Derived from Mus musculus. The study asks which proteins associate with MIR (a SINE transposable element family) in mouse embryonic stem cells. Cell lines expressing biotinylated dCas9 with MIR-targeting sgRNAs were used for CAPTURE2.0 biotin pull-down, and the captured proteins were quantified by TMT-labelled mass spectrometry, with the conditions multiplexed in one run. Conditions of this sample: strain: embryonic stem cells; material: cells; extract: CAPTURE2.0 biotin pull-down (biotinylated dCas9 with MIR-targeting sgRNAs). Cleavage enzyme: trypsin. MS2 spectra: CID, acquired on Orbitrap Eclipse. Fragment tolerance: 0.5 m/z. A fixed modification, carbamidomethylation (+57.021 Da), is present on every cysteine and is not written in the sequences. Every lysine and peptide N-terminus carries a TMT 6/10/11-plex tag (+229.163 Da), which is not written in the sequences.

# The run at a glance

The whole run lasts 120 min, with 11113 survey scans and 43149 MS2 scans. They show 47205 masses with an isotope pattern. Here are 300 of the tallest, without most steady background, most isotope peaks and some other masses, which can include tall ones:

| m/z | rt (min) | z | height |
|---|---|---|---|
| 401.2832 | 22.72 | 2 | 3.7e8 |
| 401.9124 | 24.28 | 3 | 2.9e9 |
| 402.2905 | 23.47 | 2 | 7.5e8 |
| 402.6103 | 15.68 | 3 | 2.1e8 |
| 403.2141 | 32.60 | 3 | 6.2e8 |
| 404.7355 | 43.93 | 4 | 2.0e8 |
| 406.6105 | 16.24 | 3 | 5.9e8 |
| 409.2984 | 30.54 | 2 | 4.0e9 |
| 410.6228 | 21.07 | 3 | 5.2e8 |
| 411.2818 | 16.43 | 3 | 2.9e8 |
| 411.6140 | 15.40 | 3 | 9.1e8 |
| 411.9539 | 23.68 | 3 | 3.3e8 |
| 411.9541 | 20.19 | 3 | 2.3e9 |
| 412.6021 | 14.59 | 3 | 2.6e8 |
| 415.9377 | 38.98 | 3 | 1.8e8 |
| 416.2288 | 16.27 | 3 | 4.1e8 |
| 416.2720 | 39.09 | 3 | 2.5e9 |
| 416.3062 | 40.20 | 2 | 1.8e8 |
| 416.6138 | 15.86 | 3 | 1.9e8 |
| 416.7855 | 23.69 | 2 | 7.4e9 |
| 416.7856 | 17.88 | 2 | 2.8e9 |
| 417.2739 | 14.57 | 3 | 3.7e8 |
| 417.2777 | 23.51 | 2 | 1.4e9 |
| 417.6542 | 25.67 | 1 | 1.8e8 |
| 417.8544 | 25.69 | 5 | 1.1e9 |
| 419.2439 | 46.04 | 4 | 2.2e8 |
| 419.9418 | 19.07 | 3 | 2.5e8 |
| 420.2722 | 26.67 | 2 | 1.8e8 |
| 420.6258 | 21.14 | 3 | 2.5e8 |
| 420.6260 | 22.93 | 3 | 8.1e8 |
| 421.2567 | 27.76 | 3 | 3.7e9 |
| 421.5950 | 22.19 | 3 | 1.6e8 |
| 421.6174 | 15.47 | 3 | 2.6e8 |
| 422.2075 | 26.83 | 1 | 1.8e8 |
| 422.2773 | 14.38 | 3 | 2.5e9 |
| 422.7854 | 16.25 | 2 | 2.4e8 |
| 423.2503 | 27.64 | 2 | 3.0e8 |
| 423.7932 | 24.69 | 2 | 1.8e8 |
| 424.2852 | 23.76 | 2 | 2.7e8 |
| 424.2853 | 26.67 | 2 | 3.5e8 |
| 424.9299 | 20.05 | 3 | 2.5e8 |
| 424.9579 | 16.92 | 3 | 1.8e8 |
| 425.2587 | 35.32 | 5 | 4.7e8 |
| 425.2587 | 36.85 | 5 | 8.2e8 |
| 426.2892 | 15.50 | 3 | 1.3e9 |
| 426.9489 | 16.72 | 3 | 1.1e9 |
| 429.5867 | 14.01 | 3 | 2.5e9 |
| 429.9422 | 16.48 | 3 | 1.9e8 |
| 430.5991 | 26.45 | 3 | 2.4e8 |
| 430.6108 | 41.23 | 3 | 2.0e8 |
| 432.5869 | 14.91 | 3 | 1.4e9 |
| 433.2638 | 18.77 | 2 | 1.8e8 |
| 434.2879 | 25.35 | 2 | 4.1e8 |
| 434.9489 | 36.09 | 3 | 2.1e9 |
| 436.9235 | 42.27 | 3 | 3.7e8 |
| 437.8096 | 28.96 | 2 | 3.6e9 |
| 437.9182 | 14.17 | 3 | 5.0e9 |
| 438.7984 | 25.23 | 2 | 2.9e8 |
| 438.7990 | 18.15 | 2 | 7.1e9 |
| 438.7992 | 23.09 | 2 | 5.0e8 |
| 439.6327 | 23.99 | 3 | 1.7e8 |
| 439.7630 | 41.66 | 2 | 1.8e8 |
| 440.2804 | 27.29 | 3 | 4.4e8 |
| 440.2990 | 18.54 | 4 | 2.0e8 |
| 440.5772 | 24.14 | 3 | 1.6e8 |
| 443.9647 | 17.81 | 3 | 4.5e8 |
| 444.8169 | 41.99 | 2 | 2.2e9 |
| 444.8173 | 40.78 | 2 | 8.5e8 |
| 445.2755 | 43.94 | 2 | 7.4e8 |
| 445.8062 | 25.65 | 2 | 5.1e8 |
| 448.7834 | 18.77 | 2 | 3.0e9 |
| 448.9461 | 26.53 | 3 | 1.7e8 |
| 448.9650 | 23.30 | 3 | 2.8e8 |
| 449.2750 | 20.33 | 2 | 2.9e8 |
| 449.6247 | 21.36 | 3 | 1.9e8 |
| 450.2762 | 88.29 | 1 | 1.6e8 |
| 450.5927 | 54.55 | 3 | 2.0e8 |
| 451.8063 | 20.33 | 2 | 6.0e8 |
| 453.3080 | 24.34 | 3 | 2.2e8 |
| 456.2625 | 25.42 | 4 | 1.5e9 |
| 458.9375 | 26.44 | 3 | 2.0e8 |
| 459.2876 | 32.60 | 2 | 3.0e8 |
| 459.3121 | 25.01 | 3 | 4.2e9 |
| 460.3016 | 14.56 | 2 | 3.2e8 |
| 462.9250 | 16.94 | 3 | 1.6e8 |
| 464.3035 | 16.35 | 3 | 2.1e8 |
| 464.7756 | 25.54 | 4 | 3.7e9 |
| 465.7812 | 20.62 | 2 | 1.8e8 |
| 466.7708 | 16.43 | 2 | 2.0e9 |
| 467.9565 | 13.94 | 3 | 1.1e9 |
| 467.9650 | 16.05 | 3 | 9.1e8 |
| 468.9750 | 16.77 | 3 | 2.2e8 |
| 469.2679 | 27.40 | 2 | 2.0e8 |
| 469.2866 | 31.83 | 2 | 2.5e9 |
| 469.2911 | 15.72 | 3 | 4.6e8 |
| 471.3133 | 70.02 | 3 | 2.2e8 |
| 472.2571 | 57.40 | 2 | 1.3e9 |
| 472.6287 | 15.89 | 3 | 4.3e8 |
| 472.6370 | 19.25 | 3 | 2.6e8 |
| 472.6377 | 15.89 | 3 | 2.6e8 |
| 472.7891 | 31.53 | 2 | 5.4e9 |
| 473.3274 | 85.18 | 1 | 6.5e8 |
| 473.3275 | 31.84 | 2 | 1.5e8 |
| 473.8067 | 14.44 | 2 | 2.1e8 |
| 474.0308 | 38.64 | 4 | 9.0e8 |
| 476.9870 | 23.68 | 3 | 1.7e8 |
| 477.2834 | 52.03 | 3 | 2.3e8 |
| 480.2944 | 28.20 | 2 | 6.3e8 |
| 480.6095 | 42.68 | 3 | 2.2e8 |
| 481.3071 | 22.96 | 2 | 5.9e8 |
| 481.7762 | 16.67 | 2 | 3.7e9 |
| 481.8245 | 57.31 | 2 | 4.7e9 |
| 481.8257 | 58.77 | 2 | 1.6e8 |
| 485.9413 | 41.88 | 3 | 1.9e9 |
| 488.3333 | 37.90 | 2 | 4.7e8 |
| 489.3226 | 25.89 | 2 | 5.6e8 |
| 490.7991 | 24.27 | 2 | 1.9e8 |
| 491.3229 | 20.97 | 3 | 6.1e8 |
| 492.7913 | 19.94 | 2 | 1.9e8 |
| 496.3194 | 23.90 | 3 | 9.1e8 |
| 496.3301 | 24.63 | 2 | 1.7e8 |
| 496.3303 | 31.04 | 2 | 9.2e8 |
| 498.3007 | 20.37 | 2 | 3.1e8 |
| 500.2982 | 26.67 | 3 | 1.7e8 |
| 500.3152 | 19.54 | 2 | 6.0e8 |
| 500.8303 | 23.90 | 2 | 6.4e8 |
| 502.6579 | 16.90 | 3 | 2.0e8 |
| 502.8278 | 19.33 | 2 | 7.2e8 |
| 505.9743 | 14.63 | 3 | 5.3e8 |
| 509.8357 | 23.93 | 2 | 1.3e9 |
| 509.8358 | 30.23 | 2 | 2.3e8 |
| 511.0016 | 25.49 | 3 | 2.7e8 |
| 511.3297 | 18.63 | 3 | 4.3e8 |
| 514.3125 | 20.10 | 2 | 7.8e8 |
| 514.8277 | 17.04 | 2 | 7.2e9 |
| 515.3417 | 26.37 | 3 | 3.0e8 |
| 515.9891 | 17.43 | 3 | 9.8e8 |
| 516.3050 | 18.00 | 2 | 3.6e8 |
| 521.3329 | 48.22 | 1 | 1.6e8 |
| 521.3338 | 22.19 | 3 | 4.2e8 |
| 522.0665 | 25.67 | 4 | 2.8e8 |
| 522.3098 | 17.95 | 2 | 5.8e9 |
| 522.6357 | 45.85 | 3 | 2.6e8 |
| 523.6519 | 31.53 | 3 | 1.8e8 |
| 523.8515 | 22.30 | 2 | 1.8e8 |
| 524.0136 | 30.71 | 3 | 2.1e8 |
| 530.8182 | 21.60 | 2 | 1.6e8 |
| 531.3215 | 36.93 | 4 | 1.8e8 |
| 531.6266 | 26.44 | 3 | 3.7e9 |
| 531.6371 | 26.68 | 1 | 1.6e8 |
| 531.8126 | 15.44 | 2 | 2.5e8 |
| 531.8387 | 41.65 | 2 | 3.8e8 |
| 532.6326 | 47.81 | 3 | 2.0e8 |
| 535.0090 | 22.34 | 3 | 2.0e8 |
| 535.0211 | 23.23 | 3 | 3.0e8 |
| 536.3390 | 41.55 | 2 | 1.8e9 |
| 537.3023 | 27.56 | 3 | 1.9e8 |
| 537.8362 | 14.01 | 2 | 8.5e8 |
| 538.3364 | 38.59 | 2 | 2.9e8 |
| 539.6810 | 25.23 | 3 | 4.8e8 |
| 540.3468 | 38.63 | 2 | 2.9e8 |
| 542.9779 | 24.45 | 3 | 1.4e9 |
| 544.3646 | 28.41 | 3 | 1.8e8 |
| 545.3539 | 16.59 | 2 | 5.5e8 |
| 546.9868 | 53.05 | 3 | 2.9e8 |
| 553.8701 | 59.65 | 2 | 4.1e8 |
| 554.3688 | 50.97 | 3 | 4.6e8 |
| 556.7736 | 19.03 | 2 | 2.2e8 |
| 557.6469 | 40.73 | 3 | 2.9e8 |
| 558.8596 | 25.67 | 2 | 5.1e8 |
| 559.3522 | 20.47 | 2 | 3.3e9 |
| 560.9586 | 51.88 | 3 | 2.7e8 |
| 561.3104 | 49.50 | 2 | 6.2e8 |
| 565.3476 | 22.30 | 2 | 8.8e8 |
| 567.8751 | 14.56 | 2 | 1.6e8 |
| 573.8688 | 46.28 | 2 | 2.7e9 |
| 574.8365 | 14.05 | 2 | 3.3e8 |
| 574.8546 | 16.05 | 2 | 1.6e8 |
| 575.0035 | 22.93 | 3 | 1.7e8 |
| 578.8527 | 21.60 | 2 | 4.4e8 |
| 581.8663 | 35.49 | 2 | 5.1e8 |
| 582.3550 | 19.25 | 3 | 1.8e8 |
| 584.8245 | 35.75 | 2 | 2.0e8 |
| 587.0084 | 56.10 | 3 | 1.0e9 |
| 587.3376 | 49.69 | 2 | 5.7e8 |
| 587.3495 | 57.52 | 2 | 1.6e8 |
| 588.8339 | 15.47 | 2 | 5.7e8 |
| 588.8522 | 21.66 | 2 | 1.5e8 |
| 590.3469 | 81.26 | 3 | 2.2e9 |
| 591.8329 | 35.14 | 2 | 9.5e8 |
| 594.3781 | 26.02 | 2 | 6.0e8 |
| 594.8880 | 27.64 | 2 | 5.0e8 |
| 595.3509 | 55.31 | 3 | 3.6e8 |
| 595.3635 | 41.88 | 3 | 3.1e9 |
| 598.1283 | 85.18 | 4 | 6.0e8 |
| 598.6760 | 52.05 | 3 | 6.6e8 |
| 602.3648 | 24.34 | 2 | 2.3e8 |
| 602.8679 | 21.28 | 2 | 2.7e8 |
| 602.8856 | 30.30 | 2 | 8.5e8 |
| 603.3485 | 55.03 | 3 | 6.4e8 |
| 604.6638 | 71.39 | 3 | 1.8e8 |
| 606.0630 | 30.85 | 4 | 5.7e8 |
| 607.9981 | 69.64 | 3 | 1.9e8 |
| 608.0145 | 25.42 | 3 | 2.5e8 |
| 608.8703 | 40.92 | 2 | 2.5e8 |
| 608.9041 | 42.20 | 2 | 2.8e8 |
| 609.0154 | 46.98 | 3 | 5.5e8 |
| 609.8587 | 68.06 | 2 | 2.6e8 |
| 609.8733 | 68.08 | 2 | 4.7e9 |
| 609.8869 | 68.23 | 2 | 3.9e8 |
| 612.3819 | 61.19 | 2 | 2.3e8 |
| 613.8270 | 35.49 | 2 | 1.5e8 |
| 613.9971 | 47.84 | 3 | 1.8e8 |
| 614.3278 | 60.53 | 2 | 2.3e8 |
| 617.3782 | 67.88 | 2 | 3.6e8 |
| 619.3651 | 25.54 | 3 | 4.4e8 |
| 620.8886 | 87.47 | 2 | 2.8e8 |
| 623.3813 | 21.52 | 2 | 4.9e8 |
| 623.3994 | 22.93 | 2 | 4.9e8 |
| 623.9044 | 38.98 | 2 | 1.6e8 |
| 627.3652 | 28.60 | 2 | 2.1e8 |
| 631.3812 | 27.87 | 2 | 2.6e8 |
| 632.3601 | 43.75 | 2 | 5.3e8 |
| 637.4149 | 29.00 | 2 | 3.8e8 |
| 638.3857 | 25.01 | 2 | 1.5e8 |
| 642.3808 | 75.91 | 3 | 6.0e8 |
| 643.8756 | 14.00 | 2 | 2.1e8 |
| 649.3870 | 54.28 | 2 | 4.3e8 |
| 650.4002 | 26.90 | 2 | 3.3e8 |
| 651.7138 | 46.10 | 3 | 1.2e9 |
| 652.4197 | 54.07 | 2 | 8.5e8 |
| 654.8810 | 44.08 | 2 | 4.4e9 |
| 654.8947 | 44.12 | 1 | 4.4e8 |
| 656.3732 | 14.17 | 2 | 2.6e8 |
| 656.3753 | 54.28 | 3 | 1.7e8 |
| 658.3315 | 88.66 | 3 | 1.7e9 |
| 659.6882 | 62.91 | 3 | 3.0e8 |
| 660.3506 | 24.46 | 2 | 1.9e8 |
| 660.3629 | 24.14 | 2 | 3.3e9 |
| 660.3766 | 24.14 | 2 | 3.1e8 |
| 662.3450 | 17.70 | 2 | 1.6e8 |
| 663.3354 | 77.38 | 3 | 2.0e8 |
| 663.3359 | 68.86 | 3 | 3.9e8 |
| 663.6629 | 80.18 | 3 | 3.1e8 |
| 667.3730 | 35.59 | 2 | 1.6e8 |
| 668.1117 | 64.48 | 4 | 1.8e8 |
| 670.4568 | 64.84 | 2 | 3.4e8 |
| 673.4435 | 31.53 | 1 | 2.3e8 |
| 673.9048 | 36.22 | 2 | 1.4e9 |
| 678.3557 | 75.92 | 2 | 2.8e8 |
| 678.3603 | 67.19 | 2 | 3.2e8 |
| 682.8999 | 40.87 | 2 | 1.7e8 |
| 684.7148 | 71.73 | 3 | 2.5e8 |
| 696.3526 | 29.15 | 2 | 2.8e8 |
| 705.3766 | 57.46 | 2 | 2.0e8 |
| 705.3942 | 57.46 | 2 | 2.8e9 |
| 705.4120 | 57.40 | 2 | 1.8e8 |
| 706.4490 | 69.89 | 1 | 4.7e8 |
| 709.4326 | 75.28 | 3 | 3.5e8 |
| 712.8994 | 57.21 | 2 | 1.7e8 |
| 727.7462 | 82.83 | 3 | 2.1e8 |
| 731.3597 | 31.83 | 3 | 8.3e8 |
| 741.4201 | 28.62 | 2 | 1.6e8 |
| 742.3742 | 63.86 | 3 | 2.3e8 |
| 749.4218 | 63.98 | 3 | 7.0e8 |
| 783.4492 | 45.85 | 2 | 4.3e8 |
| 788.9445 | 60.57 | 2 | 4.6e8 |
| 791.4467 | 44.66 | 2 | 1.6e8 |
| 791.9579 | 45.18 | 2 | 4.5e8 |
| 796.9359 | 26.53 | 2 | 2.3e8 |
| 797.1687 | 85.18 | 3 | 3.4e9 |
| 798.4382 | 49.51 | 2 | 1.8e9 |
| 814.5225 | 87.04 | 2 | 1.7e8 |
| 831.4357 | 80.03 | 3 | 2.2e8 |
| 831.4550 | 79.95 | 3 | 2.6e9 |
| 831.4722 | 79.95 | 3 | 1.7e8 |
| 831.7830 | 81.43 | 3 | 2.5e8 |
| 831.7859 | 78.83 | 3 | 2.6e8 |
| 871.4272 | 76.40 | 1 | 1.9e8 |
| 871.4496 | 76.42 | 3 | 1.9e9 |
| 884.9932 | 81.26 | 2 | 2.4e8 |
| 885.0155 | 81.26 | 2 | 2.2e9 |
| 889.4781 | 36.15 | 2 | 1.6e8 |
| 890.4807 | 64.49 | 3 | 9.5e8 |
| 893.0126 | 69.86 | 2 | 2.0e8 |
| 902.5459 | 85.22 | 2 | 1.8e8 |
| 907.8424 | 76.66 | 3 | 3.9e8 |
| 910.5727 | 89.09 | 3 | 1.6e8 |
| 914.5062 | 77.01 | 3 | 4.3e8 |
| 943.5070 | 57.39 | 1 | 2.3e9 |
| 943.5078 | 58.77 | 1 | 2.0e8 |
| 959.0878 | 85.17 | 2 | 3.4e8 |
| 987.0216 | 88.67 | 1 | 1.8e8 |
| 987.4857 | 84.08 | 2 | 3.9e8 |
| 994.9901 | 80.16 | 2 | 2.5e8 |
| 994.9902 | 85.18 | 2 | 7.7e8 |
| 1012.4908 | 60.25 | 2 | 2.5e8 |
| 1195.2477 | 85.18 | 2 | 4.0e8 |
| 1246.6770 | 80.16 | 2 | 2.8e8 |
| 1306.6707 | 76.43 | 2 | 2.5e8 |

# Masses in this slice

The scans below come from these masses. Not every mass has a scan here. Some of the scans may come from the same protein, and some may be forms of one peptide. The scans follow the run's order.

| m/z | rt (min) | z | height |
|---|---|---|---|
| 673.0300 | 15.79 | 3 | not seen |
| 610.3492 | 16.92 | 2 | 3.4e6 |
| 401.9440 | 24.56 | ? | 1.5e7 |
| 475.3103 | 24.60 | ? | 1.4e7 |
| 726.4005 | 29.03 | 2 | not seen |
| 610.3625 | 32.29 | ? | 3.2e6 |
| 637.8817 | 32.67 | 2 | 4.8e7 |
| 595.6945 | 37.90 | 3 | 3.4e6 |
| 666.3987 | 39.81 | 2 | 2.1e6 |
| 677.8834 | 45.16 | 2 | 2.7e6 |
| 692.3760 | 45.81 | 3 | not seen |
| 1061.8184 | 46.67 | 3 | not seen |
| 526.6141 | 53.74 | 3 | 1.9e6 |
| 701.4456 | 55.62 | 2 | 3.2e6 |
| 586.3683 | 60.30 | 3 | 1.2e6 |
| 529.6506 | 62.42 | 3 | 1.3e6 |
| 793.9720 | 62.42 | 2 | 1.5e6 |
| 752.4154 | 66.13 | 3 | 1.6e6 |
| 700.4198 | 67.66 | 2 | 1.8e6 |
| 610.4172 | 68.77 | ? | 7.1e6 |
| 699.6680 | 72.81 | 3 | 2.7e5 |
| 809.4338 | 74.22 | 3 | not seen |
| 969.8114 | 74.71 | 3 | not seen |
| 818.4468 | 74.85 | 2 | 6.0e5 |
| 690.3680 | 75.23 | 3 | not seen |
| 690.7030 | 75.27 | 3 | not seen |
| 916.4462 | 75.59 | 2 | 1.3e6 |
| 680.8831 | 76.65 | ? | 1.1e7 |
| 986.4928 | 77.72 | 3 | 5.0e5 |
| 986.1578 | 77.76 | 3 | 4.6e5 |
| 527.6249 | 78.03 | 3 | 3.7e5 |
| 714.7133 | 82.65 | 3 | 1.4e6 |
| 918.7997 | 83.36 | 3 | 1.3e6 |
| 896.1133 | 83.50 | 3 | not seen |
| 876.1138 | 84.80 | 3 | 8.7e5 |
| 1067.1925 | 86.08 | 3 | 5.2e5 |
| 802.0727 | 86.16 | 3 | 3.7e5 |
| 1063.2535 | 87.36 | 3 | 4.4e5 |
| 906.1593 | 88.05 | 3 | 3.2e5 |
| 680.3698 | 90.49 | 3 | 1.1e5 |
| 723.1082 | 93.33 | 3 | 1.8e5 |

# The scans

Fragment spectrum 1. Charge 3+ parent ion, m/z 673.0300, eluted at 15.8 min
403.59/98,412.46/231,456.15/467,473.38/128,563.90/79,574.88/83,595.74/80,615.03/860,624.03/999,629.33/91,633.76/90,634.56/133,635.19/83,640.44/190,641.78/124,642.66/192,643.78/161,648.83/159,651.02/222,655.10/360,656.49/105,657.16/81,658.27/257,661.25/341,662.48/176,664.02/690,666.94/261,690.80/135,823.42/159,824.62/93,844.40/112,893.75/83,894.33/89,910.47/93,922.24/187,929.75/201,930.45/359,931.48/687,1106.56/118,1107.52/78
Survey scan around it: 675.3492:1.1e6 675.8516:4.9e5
Fragment assignments:
412.46  y5++
456.15  y6++
563.90  y8++
629.33  y3
635.19  y10++
661.25  b4
666.94  p-H2O+++
823.42  y5
910.47  y6
1106.56  b9
1107.52  b9 M+1
Proposed peptide: TTNDSAASESPPPKR with an M+1 precursor [low]

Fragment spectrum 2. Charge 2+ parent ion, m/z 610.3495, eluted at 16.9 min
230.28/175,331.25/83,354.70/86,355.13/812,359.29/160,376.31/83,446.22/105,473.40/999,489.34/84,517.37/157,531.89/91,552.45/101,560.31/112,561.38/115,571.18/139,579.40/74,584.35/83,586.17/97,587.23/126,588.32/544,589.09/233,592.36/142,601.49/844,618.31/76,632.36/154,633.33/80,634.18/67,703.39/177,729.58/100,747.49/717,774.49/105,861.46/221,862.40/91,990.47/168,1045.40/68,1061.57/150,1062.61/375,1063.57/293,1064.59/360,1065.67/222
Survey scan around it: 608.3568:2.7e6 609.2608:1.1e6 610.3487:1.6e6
Fragment assignments:
331.25  a1
359.29  b1
376.31  y1
446.22  b2
473.40  y2
489.34  a3
517.37  b3
584.35  y3-H2O
601.49  p-H2O++
618.31  b4
703.39  y4
747.49  b5
774.49  y5
861.46  y6
862.40  y6 M+1
Proposed peptide: ESATEPK [high]

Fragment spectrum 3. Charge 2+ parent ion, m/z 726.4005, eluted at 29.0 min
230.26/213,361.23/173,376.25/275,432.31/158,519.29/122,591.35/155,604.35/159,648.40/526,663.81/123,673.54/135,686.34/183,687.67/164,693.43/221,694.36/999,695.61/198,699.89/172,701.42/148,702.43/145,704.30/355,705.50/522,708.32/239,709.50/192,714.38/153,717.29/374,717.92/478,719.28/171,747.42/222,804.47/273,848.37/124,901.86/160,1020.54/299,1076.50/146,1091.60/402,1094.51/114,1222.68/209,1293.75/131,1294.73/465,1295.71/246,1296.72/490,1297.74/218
Fragment assignments:
361.23  b1
376.25  y1
432.31  b2
519.29  b3
604.35  y3
648.40  b4
705.50  y4
717.29  p-H2O++
747.42  b5
804.47  y5
848.37  b6
1020.54  y7
1076.50  b8
1091.60  y8
Proposed peptide: MASEVTNNK [high]

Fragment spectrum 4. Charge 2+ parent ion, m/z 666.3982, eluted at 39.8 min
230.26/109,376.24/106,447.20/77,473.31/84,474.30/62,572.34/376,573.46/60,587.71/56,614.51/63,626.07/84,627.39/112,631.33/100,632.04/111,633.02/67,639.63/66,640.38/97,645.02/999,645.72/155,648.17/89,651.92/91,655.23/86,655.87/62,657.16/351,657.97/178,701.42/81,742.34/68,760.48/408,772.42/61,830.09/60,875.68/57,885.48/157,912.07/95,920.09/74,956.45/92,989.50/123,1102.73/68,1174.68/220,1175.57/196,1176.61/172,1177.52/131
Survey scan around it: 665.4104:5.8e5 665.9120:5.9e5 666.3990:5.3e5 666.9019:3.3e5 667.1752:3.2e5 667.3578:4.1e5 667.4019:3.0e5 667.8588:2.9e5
Fragment assignments:
376.24  y1
447.20  y2
572.34  b3
573.46  b3 M+1
614.51  y4-NH3
631.33  y4
657.16  p-H2O++
701.42  b4
742.34  y5-H2O
760.48  y5
772.42  b5
885.48  b6
956.45  b7
989.50  y7
Proposed peptide: LNDEAIAK [high]

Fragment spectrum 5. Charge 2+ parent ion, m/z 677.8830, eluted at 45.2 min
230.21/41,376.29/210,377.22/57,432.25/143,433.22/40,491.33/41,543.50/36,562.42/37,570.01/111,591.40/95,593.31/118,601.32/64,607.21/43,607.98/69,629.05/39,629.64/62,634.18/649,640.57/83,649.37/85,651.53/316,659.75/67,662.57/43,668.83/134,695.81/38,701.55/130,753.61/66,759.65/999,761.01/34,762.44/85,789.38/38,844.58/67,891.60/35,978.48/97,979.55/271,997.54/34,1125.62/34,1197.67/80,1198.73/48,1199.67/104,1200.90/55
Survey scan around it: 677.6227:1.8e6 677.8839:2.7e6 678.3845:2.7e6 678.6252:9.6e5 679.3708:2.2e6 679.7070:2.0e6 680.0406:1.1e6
Fragment assignments:
376.29  y1
377.22  b1
491.33  y2
562.42  y3
593.31  b3
649.37  y4
668.83  p-H2O++
762.44  y5
891.60  y6
978.48  y7
979.55  b7
Proposed peptide: FSEISADK [high]

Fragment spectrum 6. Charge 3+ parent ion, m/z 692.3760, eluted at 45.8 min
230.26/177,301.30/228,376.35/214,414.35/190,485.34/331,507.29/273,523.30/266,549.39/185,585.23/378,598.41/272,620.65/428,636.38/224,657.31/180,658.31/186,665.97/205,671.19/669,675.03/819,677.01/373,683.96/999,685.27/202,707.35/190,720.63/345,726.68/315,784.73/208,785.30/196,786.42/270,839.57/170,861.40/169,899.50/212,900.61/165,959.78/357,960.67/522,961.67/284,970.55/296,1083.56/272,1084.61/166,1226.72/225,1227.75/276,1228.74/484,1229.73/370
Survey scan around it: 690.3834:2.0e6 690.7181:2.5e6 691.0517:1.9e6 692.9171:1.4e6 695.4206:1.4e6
Fragment assignments:
376.35  y1
507.29  y2
549.39  b5++
585.23  b6++
620.65  b7++
636.38  y3
657.31  b2-NH3
685.27  b8++
707.35  y4
720.63  b9++
784.73  b10++
Proposed peptide: SKYEMAAEAEMK [high]

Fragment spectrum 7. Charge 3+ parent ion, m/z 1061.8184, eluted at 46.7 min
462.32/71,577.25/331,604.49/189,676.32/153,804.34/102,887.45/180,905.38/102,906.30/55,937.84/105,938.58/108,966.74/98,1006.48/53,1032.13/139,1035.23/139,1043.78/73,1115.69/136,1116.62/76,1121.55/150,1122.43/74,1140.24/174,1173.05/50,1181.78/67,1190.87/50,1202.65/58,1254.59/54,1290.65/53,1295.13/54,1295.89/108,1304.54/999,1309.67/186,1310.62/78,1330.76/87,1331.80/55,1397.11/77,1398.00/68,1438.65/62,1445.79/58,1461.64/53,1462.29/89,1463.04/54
Fragment assignments:
462.32  y4
577.25  y5
604.49  b4
676.32  y6
804.34  y7
887.45  b7 or y8-H2O
905.38  y8
906.30  y8 M+1
937.84  b16++
966.74  b17++
1006.48  y9
1032.13  b18++
1035.23  y19++
1115.69  b9
1116.62  b9 M+1
1121.55  y10
1122.43  y10 M+1
1140.24  b20++ or y21-H2O++
1181.78  b21-H2O++
1190.87  b21++
1202.65  b10
1254.59  b22++
1290.65  y24++
1295.13  b23-H2O++
1304.54  b23++
1309.67  y12
1310.62  y12 M+1
1330.76  b11
1331.80  b11 M+1
1397.11  b25++
1438.65  y13
1445.79  b12
1461.64  b26++
Proposed peptide: SVSTPSVDLSQDGDQEGMDTTQVDAESR [high]

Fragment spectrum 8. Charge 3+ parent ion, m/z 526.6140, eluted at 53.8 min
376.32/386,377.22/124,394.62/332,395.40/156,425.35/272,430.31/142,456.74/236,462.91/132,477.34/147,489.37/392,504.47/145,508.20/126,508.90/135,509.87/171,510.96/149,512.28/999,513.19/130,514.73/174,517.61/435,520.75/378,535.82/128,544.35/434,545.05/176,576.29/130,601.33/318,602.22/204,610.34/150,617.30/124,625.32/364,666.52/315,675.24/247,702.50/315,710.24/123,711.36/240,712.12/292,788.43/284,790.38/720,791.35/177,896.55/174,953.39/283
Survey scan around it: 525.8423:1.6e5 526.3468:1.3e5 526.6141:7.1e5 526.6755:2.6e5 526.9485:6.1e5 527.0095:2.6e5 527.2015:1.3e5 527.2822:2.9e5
Fragment assignments:
394.62  y6++
425.35  y3
430.31  b2
477.34  b6++
508.90  y8-H2O++
512.28  y4
513.19  y4 M+1
517.61  y8++
520.75  p-H2O+++
544.35  b3
625.32  y5
675.24  b4
702.50  b10++
788.43  y6
790.38  b5
791.35  b5 M+1
953.39  b6
Proposed peptide: TVNMDYLSHIR [high]

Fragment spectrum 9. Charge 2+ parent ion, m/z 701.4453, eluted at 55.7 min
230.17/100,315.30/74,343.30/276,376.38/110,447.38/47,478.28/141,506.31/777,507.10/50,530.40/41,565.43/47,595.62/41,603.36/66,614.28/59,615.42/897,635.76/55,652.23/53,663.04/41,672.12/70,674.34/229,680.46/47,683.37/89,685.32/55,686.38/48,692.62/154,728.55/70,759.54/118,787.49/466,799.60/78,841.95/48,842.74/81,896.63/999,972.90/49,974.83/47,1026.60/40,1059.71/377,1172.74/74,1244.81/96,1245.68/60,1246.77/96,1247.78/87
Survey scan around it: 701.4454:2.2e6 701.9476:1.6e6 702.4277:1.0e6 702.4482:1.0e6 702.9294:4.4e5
Fragment assignments:
315.30  a1
343.30  b1
376.38  y1
447.38  y2
478.28  a2
506.31  b2
530.40  y8++
603.36  b3
615.42  y4
674.34  b4
692.62  p-H2O++
728.55  y5
759.54  a5
787.49  b5
799.60  y6
896.63  y7
1026.60  b8
1059.71  y8
Proposed peptide: LYPAIPAAK [high]

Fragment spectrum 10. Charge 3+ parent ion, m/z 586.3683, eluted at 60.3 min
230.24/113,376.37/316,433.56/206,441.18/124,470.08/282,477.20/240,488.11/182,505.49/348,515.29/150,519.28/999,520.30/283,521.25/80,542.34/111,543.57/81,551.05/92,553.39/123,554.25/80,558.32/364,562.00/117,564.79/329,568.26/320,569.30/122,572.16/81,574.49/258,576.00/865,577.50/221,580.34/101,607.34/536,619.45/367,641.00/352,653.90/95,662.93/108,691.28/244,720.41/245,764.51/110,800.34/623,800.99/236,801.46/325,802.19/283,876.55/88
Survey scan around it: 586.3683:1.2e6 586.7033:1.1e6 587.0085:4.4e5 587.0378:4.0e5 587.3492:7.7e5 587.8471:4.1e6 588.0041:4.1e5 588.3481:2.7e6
Fragment assignments:
376.37  y1
441.18  b3++
519.28  b5++
520.30  y3
521.25  y3 M+1
576.00  b6++
580.34  p-H2O+++
607.34  y4
619.45  b7++
653.90  b8-H2O++
662.93  b8++
691.28  b9++
720.41  y5
876.55  y7
Proposed peptide: KFFGVISSGK [high]

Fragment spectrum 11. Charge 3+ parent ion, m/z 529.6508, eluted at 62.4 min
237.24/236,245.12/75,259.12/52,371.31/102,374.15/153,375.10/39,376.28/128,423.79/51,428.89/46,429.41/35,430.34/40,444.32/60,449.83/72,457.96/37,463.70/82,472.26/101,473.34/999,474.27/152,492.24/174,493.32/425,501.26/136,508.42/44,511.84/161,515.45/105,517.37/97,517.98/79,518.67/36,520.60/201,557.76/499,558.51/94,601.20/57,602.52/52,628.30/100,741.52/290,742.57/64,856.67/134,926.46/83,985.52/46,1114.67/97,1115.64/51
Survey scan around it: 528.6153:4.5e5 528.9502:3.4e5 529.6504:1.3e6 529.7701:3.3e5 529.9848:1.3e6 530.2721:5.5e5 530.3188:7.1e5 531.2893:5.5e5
Fragment assignments:
237.24  y2++
371.31  b5++
376.28  y1
423.79  y5++
428.89  b6++
444.32  b2
473.34  y2
474.27  y2 M+1
493.32  b7++
515.45  b3
557.76  b8++
602.52  y3
628.30  b4
741.52  b5
742.57  b5 M+1
856.67  b6
985.52  b7
1114.67  b8
1115.64  b8 M+1
Proposed peptide: TLALLDEEPK [high]

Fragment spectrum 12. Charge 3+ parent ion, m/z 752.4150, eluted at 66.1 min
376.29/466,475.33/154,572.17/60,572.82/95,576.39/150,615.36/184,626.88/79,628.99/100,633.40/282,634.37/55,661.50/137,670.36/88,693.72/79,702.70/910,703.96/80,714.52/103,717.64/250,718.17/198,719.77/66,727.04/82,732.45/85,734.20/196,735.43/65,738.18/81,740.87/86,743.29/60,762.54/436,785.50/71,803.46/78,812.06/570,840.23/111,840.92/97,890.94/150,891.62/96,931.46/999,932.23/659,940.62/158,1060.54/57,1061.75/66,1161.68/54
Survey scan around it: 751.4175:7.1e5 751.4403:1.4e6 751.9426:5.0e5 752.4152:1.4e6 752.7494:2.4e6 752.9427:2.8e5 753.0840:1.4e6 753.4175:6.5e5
Fragment assignments:
376.29  y1
475.33  y2
576.39  y3
615.36  y4-H2O
626.88  b9++
633.40  y4
634.37  y4 M+1
661.50  b10-H2O++
670.36  b10++
714.52  y5-H2O
727.04  b11++
732.45  y5
762.54  b12++
785.50  y6-H2O
803.46  y6
812.06  b13++
840.92  b14++
890.94  b15++
940.62  b16++
Proposed peptide: YIASEVCAESIAVGTVK [high]

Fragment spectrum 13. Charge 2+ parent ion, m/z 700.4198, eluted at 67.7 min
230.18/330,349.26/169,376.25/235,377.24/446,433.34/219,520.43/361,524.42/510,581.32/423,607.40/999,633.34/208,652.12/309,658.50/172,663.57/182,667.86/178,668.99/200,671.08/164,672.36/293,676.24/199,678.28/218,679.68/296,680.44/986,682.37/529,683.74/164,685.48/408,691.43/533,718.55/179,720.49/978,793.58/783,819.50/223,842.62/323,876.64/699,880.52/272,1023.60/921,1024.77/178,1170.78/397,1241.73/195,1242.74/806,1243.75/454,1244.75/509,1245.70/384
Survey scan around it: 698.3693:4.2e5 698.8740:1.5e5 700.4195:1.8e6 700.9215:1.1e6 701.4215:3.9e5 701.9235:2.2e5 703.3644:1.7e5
Against scan 10, the neutral mass is about 357.26 Da lighter. Shared peaks include that scan's y1, y3, y4, y5 and y7.
Fragment assignments:
349.26  a1
376.25  y1
377.24  b1
433.34  y2
520.43  y3
524.42  b2
581.32  b3
607.40  y4
680.44  b4
691.43  p-H2O++
720.49  y5
793.58  b5
819.50  y6
876.64  y7
880.52  b6
1023.60  y8
1024.77  y8 M+1
Proposed peptide: FFGVISSGK [high]

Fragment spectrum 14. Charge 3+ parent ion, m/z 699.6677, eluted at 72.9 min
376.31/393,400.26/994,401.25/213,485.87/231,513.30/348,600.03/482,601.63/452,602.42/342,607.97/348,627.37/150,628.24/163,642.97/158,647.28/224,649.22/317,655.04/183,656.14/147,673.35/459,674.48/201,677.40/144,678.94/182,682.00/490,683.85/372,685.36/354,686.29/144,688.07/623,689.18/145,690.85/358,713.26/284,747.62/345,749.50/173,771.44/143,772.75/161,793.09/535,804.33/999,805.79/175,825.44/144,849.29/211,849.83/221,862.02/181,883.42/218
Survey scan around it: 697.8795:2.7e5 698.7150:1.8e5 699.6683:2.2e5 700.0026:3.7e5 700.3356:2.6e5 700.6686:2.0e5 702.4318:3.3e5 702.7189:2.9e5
Fragment assignments:
400.26  y3
401.25  y3 M+1
513.30  y4
607.97  y9++
647.28  b8++
673.35  y5
674.48  y5 M+1
713.26  b9++
749.50  y11++
793.09  b10++
804.33  y6
849.83  b11++
883.42  b5
Proposed peptide: LQEPWSCYMCLPQR [fairly high]

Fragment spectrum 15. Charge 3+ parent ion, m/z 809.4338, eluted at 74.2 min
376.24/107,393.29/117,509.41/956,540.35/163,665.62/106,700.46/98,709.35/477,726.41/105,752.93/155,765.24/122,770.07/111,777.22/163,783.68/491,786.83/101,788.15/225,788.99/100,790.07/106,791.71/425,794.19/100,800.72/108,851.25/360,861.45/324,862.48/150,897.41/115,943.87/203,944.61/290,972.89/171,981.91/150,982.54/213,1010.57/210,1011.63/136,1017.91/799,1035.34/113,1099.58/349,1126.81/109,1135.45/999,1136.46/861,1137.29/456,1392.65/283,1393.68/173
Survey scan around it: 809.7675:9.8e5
Fragment assignments:
376.24  y1
393.29  b1
509.41  y7++
540.35  b2
665.62  y4
709.35  y11++
726.41  b3
783.68  b11++
851.25  y14++
861.45  y6
862.48  y6 M+1
897.41  b5
943.87  y15++
982.54  b15++ or a6
1010.57  b6
1011.63  b6 M+1
1017.91  y16++ or y7
Proposed peptide: YFWGNLPGMNRPVMASK [high]

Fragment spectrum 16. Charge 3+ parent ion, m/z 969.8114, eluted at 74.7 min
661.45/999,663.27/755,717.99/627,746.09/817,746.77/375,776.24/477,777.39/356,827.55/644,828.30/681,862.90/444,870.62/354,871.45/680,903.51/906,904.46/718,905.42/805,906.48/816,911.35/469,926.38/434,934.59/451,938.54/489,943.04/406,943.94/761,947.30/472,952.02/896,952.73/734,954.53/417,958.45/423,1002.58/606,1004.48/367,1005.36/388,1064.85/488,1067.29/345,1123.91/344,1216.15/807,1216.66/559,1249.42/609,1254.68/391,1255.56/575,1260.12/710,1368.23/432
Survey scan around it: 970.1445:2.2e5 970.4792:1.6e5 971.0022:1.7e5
Fragment assignments:
663.27  y6
746.09  b12++
776.24  y7
827.55  b13++
903.51  b7
905.42  y8
952.73  b15++
1004.48  y9
1254.68  y11
Proposed peptide: TTTASLVCQELGYSYVELNASDTR [fairly high]

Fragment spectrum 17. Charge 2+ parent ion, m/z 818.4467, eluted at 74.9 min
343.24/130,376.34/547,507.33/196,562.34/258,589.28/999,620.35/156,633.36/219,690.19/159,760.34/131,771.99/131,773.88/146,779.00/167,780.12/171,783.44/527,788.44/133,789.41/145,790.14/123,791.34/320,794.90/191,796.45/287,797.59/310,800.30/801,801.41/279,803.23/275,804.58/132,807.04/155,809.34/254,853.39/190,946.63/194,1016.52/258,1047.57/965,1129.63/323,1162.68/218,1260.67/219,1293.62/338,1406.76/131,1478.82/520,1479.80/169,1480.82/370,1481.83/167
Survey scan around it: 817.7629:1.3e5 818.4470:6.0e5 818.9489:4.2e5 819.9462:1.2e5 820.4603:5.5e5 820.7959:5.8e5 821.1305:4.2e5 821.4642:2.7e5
Fragment assignments:
343.24  b1
376.34  y1
507.33  y2
589.28  b3
620.35  y3
783.44  y4
809.34  p-H2O++
853.39  b5
946.63  y5
1016.52  b6
1047.57  y6
1129.63  b7
1162.68  y7
1260.67  b8
1293.62  y8
Proposed peptide: LMDTYYLMK [high]

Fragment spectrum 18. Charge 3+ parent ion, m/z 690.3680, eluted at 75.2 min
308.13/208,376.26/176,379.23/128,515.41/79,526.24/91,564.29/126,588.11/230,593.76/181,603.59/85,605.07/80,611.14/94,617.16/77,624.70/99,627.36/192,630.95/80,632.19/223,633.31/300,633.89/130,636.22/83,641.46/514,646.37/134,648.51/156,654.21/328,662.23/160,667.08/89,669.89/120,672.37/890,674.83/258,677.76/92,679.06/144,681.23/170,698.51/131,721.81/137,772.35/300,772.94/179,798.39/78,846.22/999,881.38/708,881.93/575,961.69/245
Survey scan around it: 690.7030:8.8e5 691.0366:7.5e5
Fragment assignments:
308.13  y2
379.23  y3
515.41  b9+++
526.24  y4
627.36  b3
633.31  b7++
641.46  b12+++
698.51  b4
721.81  y10++
772.35  b9++
846.22  b10++
881.38  b11++
961.69  b12++
Proposed peptide: HLFAPLKDYFACE [high]

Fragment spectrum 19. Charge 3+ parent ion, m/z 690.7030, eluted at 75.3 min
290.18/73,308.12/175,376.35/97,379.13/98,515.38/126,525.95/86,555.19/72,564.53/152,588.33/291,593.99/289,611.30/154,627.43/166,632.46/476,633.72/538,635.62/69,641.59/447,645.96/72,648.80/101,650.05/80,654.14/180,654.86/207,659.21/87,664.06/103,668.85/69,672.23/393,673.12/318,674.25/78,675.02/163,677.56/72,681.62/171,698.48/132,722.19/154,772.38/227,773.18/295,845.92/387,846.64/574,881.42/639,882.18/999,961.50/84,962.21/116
Fragment assignments:
290.18  y2-H2O
308.12  y2
379.13  y3
564.53  b10+++
588.33  b11+++
627.43  b3
633.72  b7++
641.59  b12+++
677.56  y9-H2O++
698.48  b4
722.19  y10++
772.38  b9++
845.92  b10++
881.42  b11++
961.50  b12++
Proposed peptide: HLFAPLKDYFACE with an M+1 precursor [high]

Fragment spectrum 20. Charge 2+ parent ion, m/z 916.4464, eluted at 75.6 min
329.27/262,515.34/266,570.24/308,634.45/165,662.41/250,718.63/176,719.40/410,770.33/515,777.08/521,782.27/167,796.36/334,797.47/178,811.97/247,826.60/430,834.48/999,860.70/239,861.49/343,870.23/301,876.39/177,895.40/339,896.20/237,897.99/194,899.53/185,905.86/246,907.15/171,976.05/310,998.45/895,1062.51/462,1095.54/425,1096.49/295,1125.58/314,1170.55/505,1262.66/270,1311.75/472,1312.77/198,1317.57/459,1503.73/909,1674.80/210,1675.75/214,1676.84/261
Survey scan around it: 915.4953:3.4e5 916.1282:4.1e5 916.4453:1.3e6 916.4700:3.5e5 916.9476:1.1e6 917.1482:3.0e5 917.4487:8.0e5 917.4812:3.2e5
Fragment assignments:
329.27  b1
515.34  b2
570.24  y4
634.45  a3
662.41  b3
719.40  b4
770.33  y6
834.48  b5
899.53  y7
998.45  y8
1062.51  b7
1170.55  y10
1262.66  b9
1317.57  y11
1503.73  y12
Proposed peptide: VWFGDVEAETMYR [high]

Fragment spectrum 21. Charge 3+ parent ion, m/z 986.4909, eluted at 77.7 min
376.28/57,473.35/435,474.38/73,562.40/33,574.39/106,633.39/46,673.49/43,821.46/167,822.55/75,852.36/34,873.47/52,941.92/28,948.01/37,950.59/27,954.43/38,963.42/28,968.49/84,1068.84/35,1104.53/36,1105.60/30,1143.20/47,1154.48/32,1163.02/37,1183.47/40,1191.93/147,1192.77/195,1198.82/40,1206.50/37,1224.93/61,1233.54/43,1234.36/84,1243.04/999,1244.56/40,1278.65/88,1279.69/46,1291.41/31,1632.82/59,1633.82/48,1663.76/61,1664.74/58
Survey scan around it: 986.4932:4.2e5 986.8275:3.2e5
Fragment assignments:
376.28  y1
473.35  y2
474.38  y2 M+1
562.40  b4
574.39  y3
633.39  b5
673.49  y4
821.46  b7
822.55  b7 M+1
948.01  b17++
1104.53  b9
1105.60  b9 M+1
1191.93  b21++
1243.04  b22++
1278.65  b11
1279.69  b11 M+1
1291.41  b23++
1632.82  b15
1633.82  b15 M+1
Proposed peptide: ASSSASTPWSSPASVDFMEEVTPK with an M+1 precursor [fairly high]

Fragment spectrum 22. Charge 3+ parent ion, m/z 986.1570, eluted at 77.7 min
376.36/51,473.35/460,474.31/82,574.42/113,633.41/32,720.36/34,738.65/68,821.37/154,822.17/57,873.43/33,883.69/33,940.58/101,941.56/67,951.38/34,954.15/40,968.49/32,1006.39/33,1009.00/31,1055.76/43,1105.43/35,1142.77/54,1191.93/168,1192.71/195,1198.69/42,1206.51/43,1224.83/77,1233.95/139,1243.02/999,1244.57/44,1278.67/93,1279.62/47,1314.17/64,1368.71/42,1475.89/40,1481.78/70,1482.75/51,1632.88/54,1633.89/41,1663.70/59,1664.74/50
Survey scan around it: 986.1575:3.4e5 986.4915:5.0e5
Fragment assignments:
376.36  y1
473.35  y2
474.31  y2 M+1
574.42  y3
633.41  b5
720.36  b6
821.37  b7
822.17  b7 M+1
883.69  y14++
1142.77  b20++
1191.93  b21++
1233.95  b22-H2O++
1243.02  b22++
1278.67  b11
1279.62  b11 M+1
1632.88  b15
1633.89  b15 M+1
Proposed peptide: ASSSASTPWSSPASVDFMEEVTPK [fairly high]

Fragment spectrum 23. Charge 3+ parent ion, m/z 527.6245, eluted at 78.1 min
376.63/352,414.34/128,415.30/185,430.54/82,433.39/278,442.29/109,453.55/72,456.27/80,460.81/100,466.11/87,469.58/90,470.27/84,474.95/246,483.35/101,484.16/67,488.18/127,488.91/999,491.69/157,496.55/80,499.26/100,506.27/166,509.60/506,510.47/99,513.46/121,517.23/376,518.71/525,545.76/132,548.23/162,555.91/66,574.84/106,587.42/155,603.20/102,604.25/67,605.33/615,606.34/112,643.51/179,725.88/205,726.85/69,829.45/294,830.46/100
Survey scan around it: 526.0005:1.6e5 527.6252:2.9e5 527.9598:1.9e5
Fragment assignments:
376.63  y5++
415.30  b4++ or y2-H2O
433.39  y2
488.91  b5++
517.23  b6++
548.23  y3
605.33  y4
606.34  y4 M+1
643.51  b3
829.45  b4
830.46  b4 M+1
Proposed peptide: WVQWFGDGK [high]

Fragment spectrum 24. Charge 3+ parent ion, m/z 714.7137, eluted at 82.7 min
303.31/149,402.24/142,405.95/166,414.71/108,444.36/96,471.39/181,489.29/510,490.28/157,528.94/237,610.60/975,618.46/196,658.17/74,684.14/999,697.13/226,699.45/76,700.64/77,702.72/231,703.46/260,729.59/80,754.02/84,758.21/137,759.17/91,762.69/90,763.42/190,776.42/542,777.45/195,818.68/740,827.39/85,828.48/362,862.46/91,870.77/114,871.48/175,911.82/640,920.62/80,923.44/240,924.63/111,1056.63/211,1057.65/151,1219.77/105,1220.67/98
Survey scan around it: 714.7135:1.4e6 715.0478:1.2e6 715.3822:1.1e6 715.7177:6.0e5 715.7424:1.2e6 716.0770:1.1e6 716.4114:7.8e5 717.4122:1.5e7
Fragment assignments:
303.31  y2
402.24  y3
444.36  b2
471.39  b7++ or y4-H2O
489.29  y4
490.28  y4 M+1
528.94  b8++
610.60  b9++
618.46  y5
658.17  y11++
684.14  b10++
703.46  b11-H2O++
729.59  b5
754.02  b12-H2O++
776.42  y7
777.45  y7 M+1
818.68  b13-H2O++
827.39  b13++
828.48  b6
911.82  b15-H2O++
920.62  b15++
923.44  y8
924.63  y8 M+1
1056.63  b8
1057.65  b8 M+1
1219.77  b9
1220.67  b9 M+1
Proposed peptide: LTPTSVLDYFGTESVQR [high]

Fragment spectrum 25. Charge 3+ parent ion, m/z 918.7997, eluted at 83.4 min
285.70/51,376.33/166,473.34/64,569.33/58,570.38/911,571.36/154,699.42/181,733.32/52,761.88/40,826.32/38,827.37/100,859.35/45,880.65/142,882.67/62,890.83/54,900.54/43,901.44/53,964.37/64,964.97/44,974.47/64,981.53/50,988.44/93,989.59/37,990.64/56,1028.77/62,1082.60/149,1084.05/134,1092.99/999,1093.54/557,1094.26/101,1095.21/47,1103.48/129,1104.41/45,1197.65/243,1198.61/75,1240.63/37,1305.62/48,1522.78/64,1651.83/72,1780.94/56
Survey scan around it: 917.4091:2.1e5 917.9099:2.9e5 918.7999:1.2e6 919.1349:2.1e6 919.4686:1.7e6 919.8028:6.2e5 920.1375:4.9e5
Fragment assignments:
285.70  y3++
376.33  y1
473.34  y2
569.33  b3-NH3
570.38  y3
571.36  y3 M+1
699.42  y4
733.32  b4
761.88  b11++
826.32  b12++
827.37  y5
880.65  b5
890.83  b13++
974.47  y6
981.53  b6
1028.77  b15++
1082.60  b7
1084.05  b16-H2O++
1092.99  b16++
1103.48  y7
1104.41  y7 M+1
1197.65  b8
1198.61  b8 M+1
1522.78  b11
1651.83  b12
1780.94  b13
Proposed peptide: LQDFFTTDPDLEEFQEPPK [high]

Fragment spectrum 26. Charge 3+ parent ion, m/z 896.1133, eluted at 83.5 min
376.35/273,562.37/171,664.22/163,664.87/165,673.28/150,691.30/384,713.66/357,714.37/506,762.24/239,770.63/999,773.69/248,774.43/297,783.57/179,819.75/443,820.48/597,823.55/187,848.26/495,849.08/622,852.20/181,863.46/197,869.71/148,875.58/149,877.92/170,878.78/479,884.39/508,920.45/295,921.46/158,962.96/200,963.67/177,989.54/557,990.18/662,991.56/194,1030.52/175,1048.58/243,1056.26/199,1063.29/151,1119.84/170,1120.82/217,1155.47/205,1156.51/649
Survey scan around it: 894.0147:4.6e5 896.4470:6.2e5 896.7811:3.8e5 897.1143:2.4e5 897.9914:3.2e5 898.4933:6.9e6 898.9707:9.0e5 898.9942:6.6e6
Fragment assignments:
376.35  y1
562.37  y3
673.28  y4-H2O
691.30  y4
770.63  b10++
819.75  b11++
848.26  b12++
863.46  y6
884.39  b13++
920.45  y7
921.46  y7 M+1
962.96  b15++
989.54  b16-H2O++
991.56  y8
1030.52  y9-H2O
1048.58  y9
1063.29  b17++
1120.82  b18++
1156.51  b19++
Proposed peptide: CFCVECLEVLVGAGTAEDAK [fairly high]

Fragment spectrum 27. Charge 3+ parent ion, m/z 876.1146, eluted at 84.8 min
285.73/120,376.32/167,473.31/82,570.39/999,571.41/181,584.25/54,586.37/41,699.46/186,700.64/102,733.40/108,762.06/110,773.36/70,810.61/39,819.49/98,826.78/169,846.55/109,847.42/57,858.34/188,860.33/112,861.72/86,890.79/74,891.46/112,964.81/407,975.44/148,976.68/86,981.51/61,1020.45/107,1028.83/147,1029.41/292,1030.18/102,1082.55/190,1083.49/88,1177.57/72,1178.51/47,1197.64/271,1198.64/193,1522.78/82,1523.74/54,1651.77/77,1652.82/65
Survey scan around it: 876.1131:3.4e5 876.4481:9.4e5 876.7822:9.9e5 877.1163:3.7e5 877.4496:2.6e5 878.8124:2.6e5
Fragment assignments:
285.73  y3++
376.32  y1
473.31  y2
570.39  y3
571.41  y3 M+1
586.37  b3
699.46  y4
700.64  y4 M+1
733.40  b4
762.06  b11++
773.36  y11++
826.78  b12++
846.55  y5
847.42  y5 M+1
890.79  b13++
964.81  b14++
975.44  y6
981.51  b6
1029.41  b15++
1082.55  b7
1083.49  b7 M+1
1197.64  b8
1198.64  b8 M+1
1522.78  b11
1523.74  b11 M+1
1651.77  b12
1652.82  b12 M+1
Proposed peptide: LQDFFTTDPDLEEFEPPK [high]

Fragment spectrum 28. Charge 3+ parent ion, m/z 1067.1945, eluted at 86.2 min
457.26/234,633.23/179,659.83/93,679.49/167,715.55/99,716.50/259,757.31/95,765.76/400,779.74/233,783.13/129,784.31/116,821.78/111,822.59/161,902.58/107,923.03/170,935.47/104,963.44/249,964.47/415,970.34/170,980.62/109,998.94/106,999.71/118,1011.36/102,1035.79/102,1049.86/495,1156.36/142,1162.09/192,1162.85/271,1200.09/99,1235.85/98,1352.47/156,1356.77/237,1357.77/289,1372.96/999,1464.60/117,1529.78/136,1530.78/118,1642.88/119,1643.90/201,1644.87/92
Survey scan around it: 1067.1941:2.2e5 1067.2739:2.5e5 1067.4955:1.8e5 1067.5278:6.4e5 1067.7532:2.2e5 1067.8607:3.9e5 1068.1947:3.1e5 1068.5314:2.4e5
Fragment assignments:
457.26  y4 or b2
757.31  y7
765.76  b11++
779.74  y15++
999.71  y19++
1356.77  y12
1529.78  b11
1530.78  b11 M+1
1642.88  b12
Proposed peptide: NIEEWGPFDLVIGGSPCNDLSNVNPAR [fairly high]

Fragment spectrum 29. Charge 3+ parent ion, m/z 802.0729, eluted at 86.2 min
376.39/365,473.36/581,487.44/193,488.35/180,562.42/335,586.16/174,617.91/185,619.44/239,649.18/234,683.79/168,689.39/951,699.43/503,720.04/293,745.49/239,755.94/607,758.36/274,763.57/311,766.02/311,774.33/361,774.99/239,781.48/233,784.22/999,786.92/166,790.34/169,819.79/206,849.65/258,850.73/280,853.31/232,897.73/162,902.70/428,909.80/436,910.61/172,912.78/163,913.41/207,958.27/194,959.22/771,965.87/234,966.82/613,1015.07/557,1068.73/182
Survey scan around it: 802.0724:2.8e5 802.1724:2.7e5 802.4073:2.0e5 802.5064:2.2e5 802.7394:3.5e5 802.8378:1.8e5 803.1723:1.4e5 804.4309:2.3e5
Fragment assignments:
376.39  y1
562.42  y2
586.16  y8++
617.91  b8++
619.44  y3
699.43  b9++
745.49  y5-H2O
755.94  b10++
763.57  y5
781.48  b4
Proposed peptide: FFCPPPCVYLMGSGWK [fairly high]

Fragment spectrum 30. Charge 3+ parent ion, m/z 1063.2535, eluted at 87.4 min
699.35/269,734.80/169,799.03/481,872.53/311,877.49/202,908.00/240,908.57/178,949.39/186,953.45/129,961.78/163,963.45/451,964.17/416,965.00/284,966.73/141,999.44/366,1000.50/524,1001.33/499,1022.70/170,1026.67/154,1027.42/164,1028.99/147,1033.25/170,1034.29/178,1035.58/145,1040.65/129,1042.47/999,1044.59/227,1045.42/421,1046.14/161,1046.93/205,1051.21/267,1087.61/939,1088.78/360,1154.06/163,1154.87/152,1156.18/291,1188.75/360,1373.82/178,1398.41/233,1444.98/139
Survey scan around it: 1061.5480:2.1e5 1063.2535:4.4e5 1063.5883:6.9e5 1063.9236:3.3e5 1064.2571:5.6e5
Fragment assignments:
699.35  b4
734.80  b10++
799.03  b11++
872.53  b12++
877.49  y6
908.00  b13++
1000.50  b15++
1051.21  b16++
1087.61  y8
1088.78  y8 M+1
1156.18  b18++
1188.75  y9
1373.82  y11
Proposed peptide: QILDWHFANLEFANATPLSTLSLK [fairly high]

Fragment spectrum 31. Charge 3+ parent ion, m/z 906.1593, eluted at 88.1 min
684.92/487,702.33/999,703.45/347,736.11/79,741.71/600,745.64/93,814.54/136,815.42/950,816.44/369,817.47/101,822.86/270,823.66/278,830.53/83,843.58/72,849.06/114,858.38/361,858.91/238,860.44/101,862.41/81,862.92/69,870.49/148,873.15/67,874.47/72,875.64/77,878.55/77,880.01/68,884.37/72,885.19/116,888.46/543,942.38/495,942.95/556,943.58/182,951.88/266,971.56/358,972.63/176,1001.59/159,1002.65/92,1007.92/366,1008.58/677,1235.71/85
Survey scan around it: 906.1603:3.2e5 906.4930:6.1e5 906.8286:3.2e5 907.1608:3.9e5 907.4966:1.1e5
Fragment assignments:
702.33  y6
703.45  y6 M+1
741.71  b11++
815.42  y7
816.44  y7 M+1
822.86  b12++
858.91  b13++
951.88  b15++
971.56  b6
972.63  b6 M+1
1001.59  y9
1002.65  y9 M+1
1007.92  b16++
1235.71  y11
Proposed peptide: QNWSLLPTQAIYASVLPGELMR [fairly high]

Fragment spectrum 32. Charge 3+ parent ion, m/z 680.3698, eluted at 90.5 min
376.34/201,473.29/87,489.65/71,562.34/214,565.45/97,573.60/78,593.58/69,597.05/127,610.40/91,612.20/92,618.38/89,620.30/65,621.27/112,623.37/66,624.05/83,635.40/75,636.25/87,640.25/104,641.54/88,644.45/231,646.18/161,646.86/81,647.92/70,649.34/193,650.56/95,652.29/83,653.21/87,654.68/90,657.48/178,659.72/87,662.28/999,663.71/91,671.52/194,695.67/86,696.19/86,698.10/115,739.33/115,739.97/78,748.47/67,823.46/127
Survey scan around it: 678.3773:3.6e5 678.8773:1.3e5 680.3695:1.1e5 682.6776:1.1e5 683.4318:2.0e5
Fragment assignments:
376.34  y1
489.65  y6++
562.34  y2
597.05  b8++
649.34  y3
696.19  b10++
739.33  b11++
748.47  y4
Proposed peptide: GFSWWPAMVVSWK [high]

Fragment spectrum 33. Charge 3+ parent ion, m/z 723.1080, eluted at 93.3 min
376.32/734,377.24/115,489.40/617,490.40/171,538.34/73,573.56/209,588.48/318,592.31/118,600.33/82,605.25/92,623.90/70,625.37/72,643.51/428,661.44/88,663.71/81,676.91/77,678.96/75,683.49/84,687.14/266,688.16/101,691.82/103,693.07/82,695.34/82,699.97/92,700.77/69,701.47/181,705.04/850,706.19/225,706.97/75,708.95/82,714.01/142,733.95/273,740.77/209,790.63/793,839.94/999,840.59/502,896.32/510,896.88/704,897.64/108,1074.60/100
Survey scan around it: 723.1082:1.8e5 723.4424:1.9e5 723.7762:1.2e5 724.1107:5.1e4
Fragment assignments:
376.32  y1
377.24  y1 M+1
489.40  y2
490.40  y2 M+1
573.56  b9++
588.48  y3
643.51  b11-H2O++
683.49  y4-H2O
701.47  y4
733.95  b12++
790.63  b13++
839.94  b14++
896.88  b15++
1074.60  b8
Proposed peptide: VLSLFDGIATGYLVLK [fairly high]

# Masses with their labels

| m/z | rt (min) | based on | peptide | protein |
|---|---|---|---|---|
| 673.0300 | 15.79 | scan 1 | TTNDSAASESPPPKR with an M+1 precursor (uncertain) | Dnmt3b, if the peptide is right |
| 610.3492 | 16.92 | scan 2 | ESATEPK | Rfc1 |
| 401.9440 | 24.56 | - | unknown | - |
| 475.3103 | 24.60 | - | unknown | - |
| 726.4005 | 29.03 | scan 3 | MASEVTNNK | Dnmt3b |
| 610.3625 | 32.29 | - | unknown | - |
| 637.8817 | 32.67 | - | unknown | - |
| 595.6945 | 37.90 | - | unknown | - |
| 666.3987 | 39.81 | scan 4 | LNDEAIAK | Rfc1 |
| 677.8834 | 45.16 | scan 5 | FSEISADK | Dnmt3b |
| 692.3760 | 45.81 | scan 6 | SKYEMAAEAEMK | Rfc1 |
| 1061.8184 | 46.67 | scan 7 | SVSTPSVDLSQDGDQEGMDTTQVDAESR | Dnmt3b |
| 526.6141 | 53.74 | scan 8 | TVNMDYLSHIR | Rfc1 |
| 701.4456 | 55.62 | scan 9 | LYPAIPAAK | Dnmt3b (or a close relative) |
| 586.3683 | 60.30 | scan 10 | KFFGVISSGK | Rfc1 |
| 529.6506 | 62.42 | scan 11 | TLALLDEEPK | Rfc1 |
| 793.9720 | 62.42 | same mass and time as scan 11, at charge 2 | TLALLDEEPK | Rfc1 |
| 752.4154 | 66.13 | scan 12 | YIASEVCAESIAVGTVK | Dnmt3b (or a close relative) |
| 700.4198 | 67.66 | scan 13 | FFGVISSGK | Rfc1 |
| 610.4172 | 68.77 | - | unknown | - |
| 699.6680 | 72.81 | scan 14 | LQEPWSCYMCLPQR | Dnmt3b (or a close relative) |
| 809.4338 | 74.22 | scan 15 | YFWGNLPGMNRPVMASK | Dnmt3b (or a close relative) |
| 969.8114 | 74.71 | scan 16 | TTTASLVCQELGYSYVELNASDTR | Rfc1 |
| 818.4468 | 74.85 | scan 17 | LMDTYYLMK | Rfc1 |
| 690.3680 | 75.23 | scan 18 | HLFAPLKDYFACE | Dnmt3b |
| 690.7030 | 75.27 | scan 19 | HLFAPLKDYFACE with an M+1 precursor | Dnmt3b |
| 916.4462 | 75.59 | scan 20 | VWFGDVEAETMYR | Rbpj (or a close relative) |
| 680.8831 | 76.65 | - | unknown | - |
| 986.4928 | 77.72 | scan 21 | ASSSASTPWSSPASVDFMEEVTPK with an M+1 precursor | Dnmt3b |
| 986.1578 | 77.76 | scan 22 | ASSSASTPWSSPASVDFMEEVTPK | Dnmt3b |
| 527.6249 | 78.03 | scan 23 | WVQWFGDGK | Dnmt3b |
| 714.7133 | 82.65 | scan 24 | LTPTSVLDYFGTESVQR | Rfc1 |
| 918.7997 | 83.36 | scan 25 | LQDFFTTDPDLEEFQEPPK | a variant or close relative of Dnmt3b |
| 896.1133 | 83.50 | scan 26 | CFCVECLEVLVGAGTAEDAK | Dnmt3b |
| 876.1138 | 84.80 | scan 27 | LQDFFTTDPDLEEFEPPK | Dnmt3b (or a close relative) |
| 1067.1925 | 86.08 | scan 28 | NIEEWGPFDLVIGGSPCNDLSNVNPAR | Dnmt3b |
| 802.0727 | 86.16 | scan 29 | FFCPPPCVYLMGSGWK | Rbpj |
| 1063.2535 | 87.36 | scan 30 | QILDWHFANLEFANATPLSTLSLK | Kdm1a |
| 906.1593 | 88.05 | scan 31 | QNWSLLPTQAIYASVLPGELMR | Rfc1 |
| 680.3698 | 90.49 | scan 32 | GFSWWPAMVVSWK | Dnmt3b |
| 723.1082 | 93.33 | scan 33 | VLSLFDGIATGYLVLK | Dnmt3b (or a close relative) |

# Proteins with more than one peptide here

- Scans 2, 4, 6, 8, 10, 11, 13, 16, 17, 24 and 31: 11 peptides of Replication factor C subunit 1 (Rfc1, P35601). These scans cover residues 5-14, 159-175, 197-204, 227-236, 339-345, 484-495, 642-665, 913-934, 977-987 and 1008-1016 of its 1131 residues.
- Scans 3, 5, 7, 9, 12, 14, 15, 18, 19, 21, 22, 23, 25, 26, 27, 28, 32 and 33: 16 peptides of DNA (cytosine-5)-methyltransferase 3B (Dnmt3b, O88509) or of its close relatives. Scan 1 may belong here too.
- Scans 20 and 29: 2 peptides of Recombining binding protein suppressor of hairless (Rbpj, P31266). These scans cover residues 92-107 and 410-422 of its 526 residues. 1 of the peptides could also come from a close relative.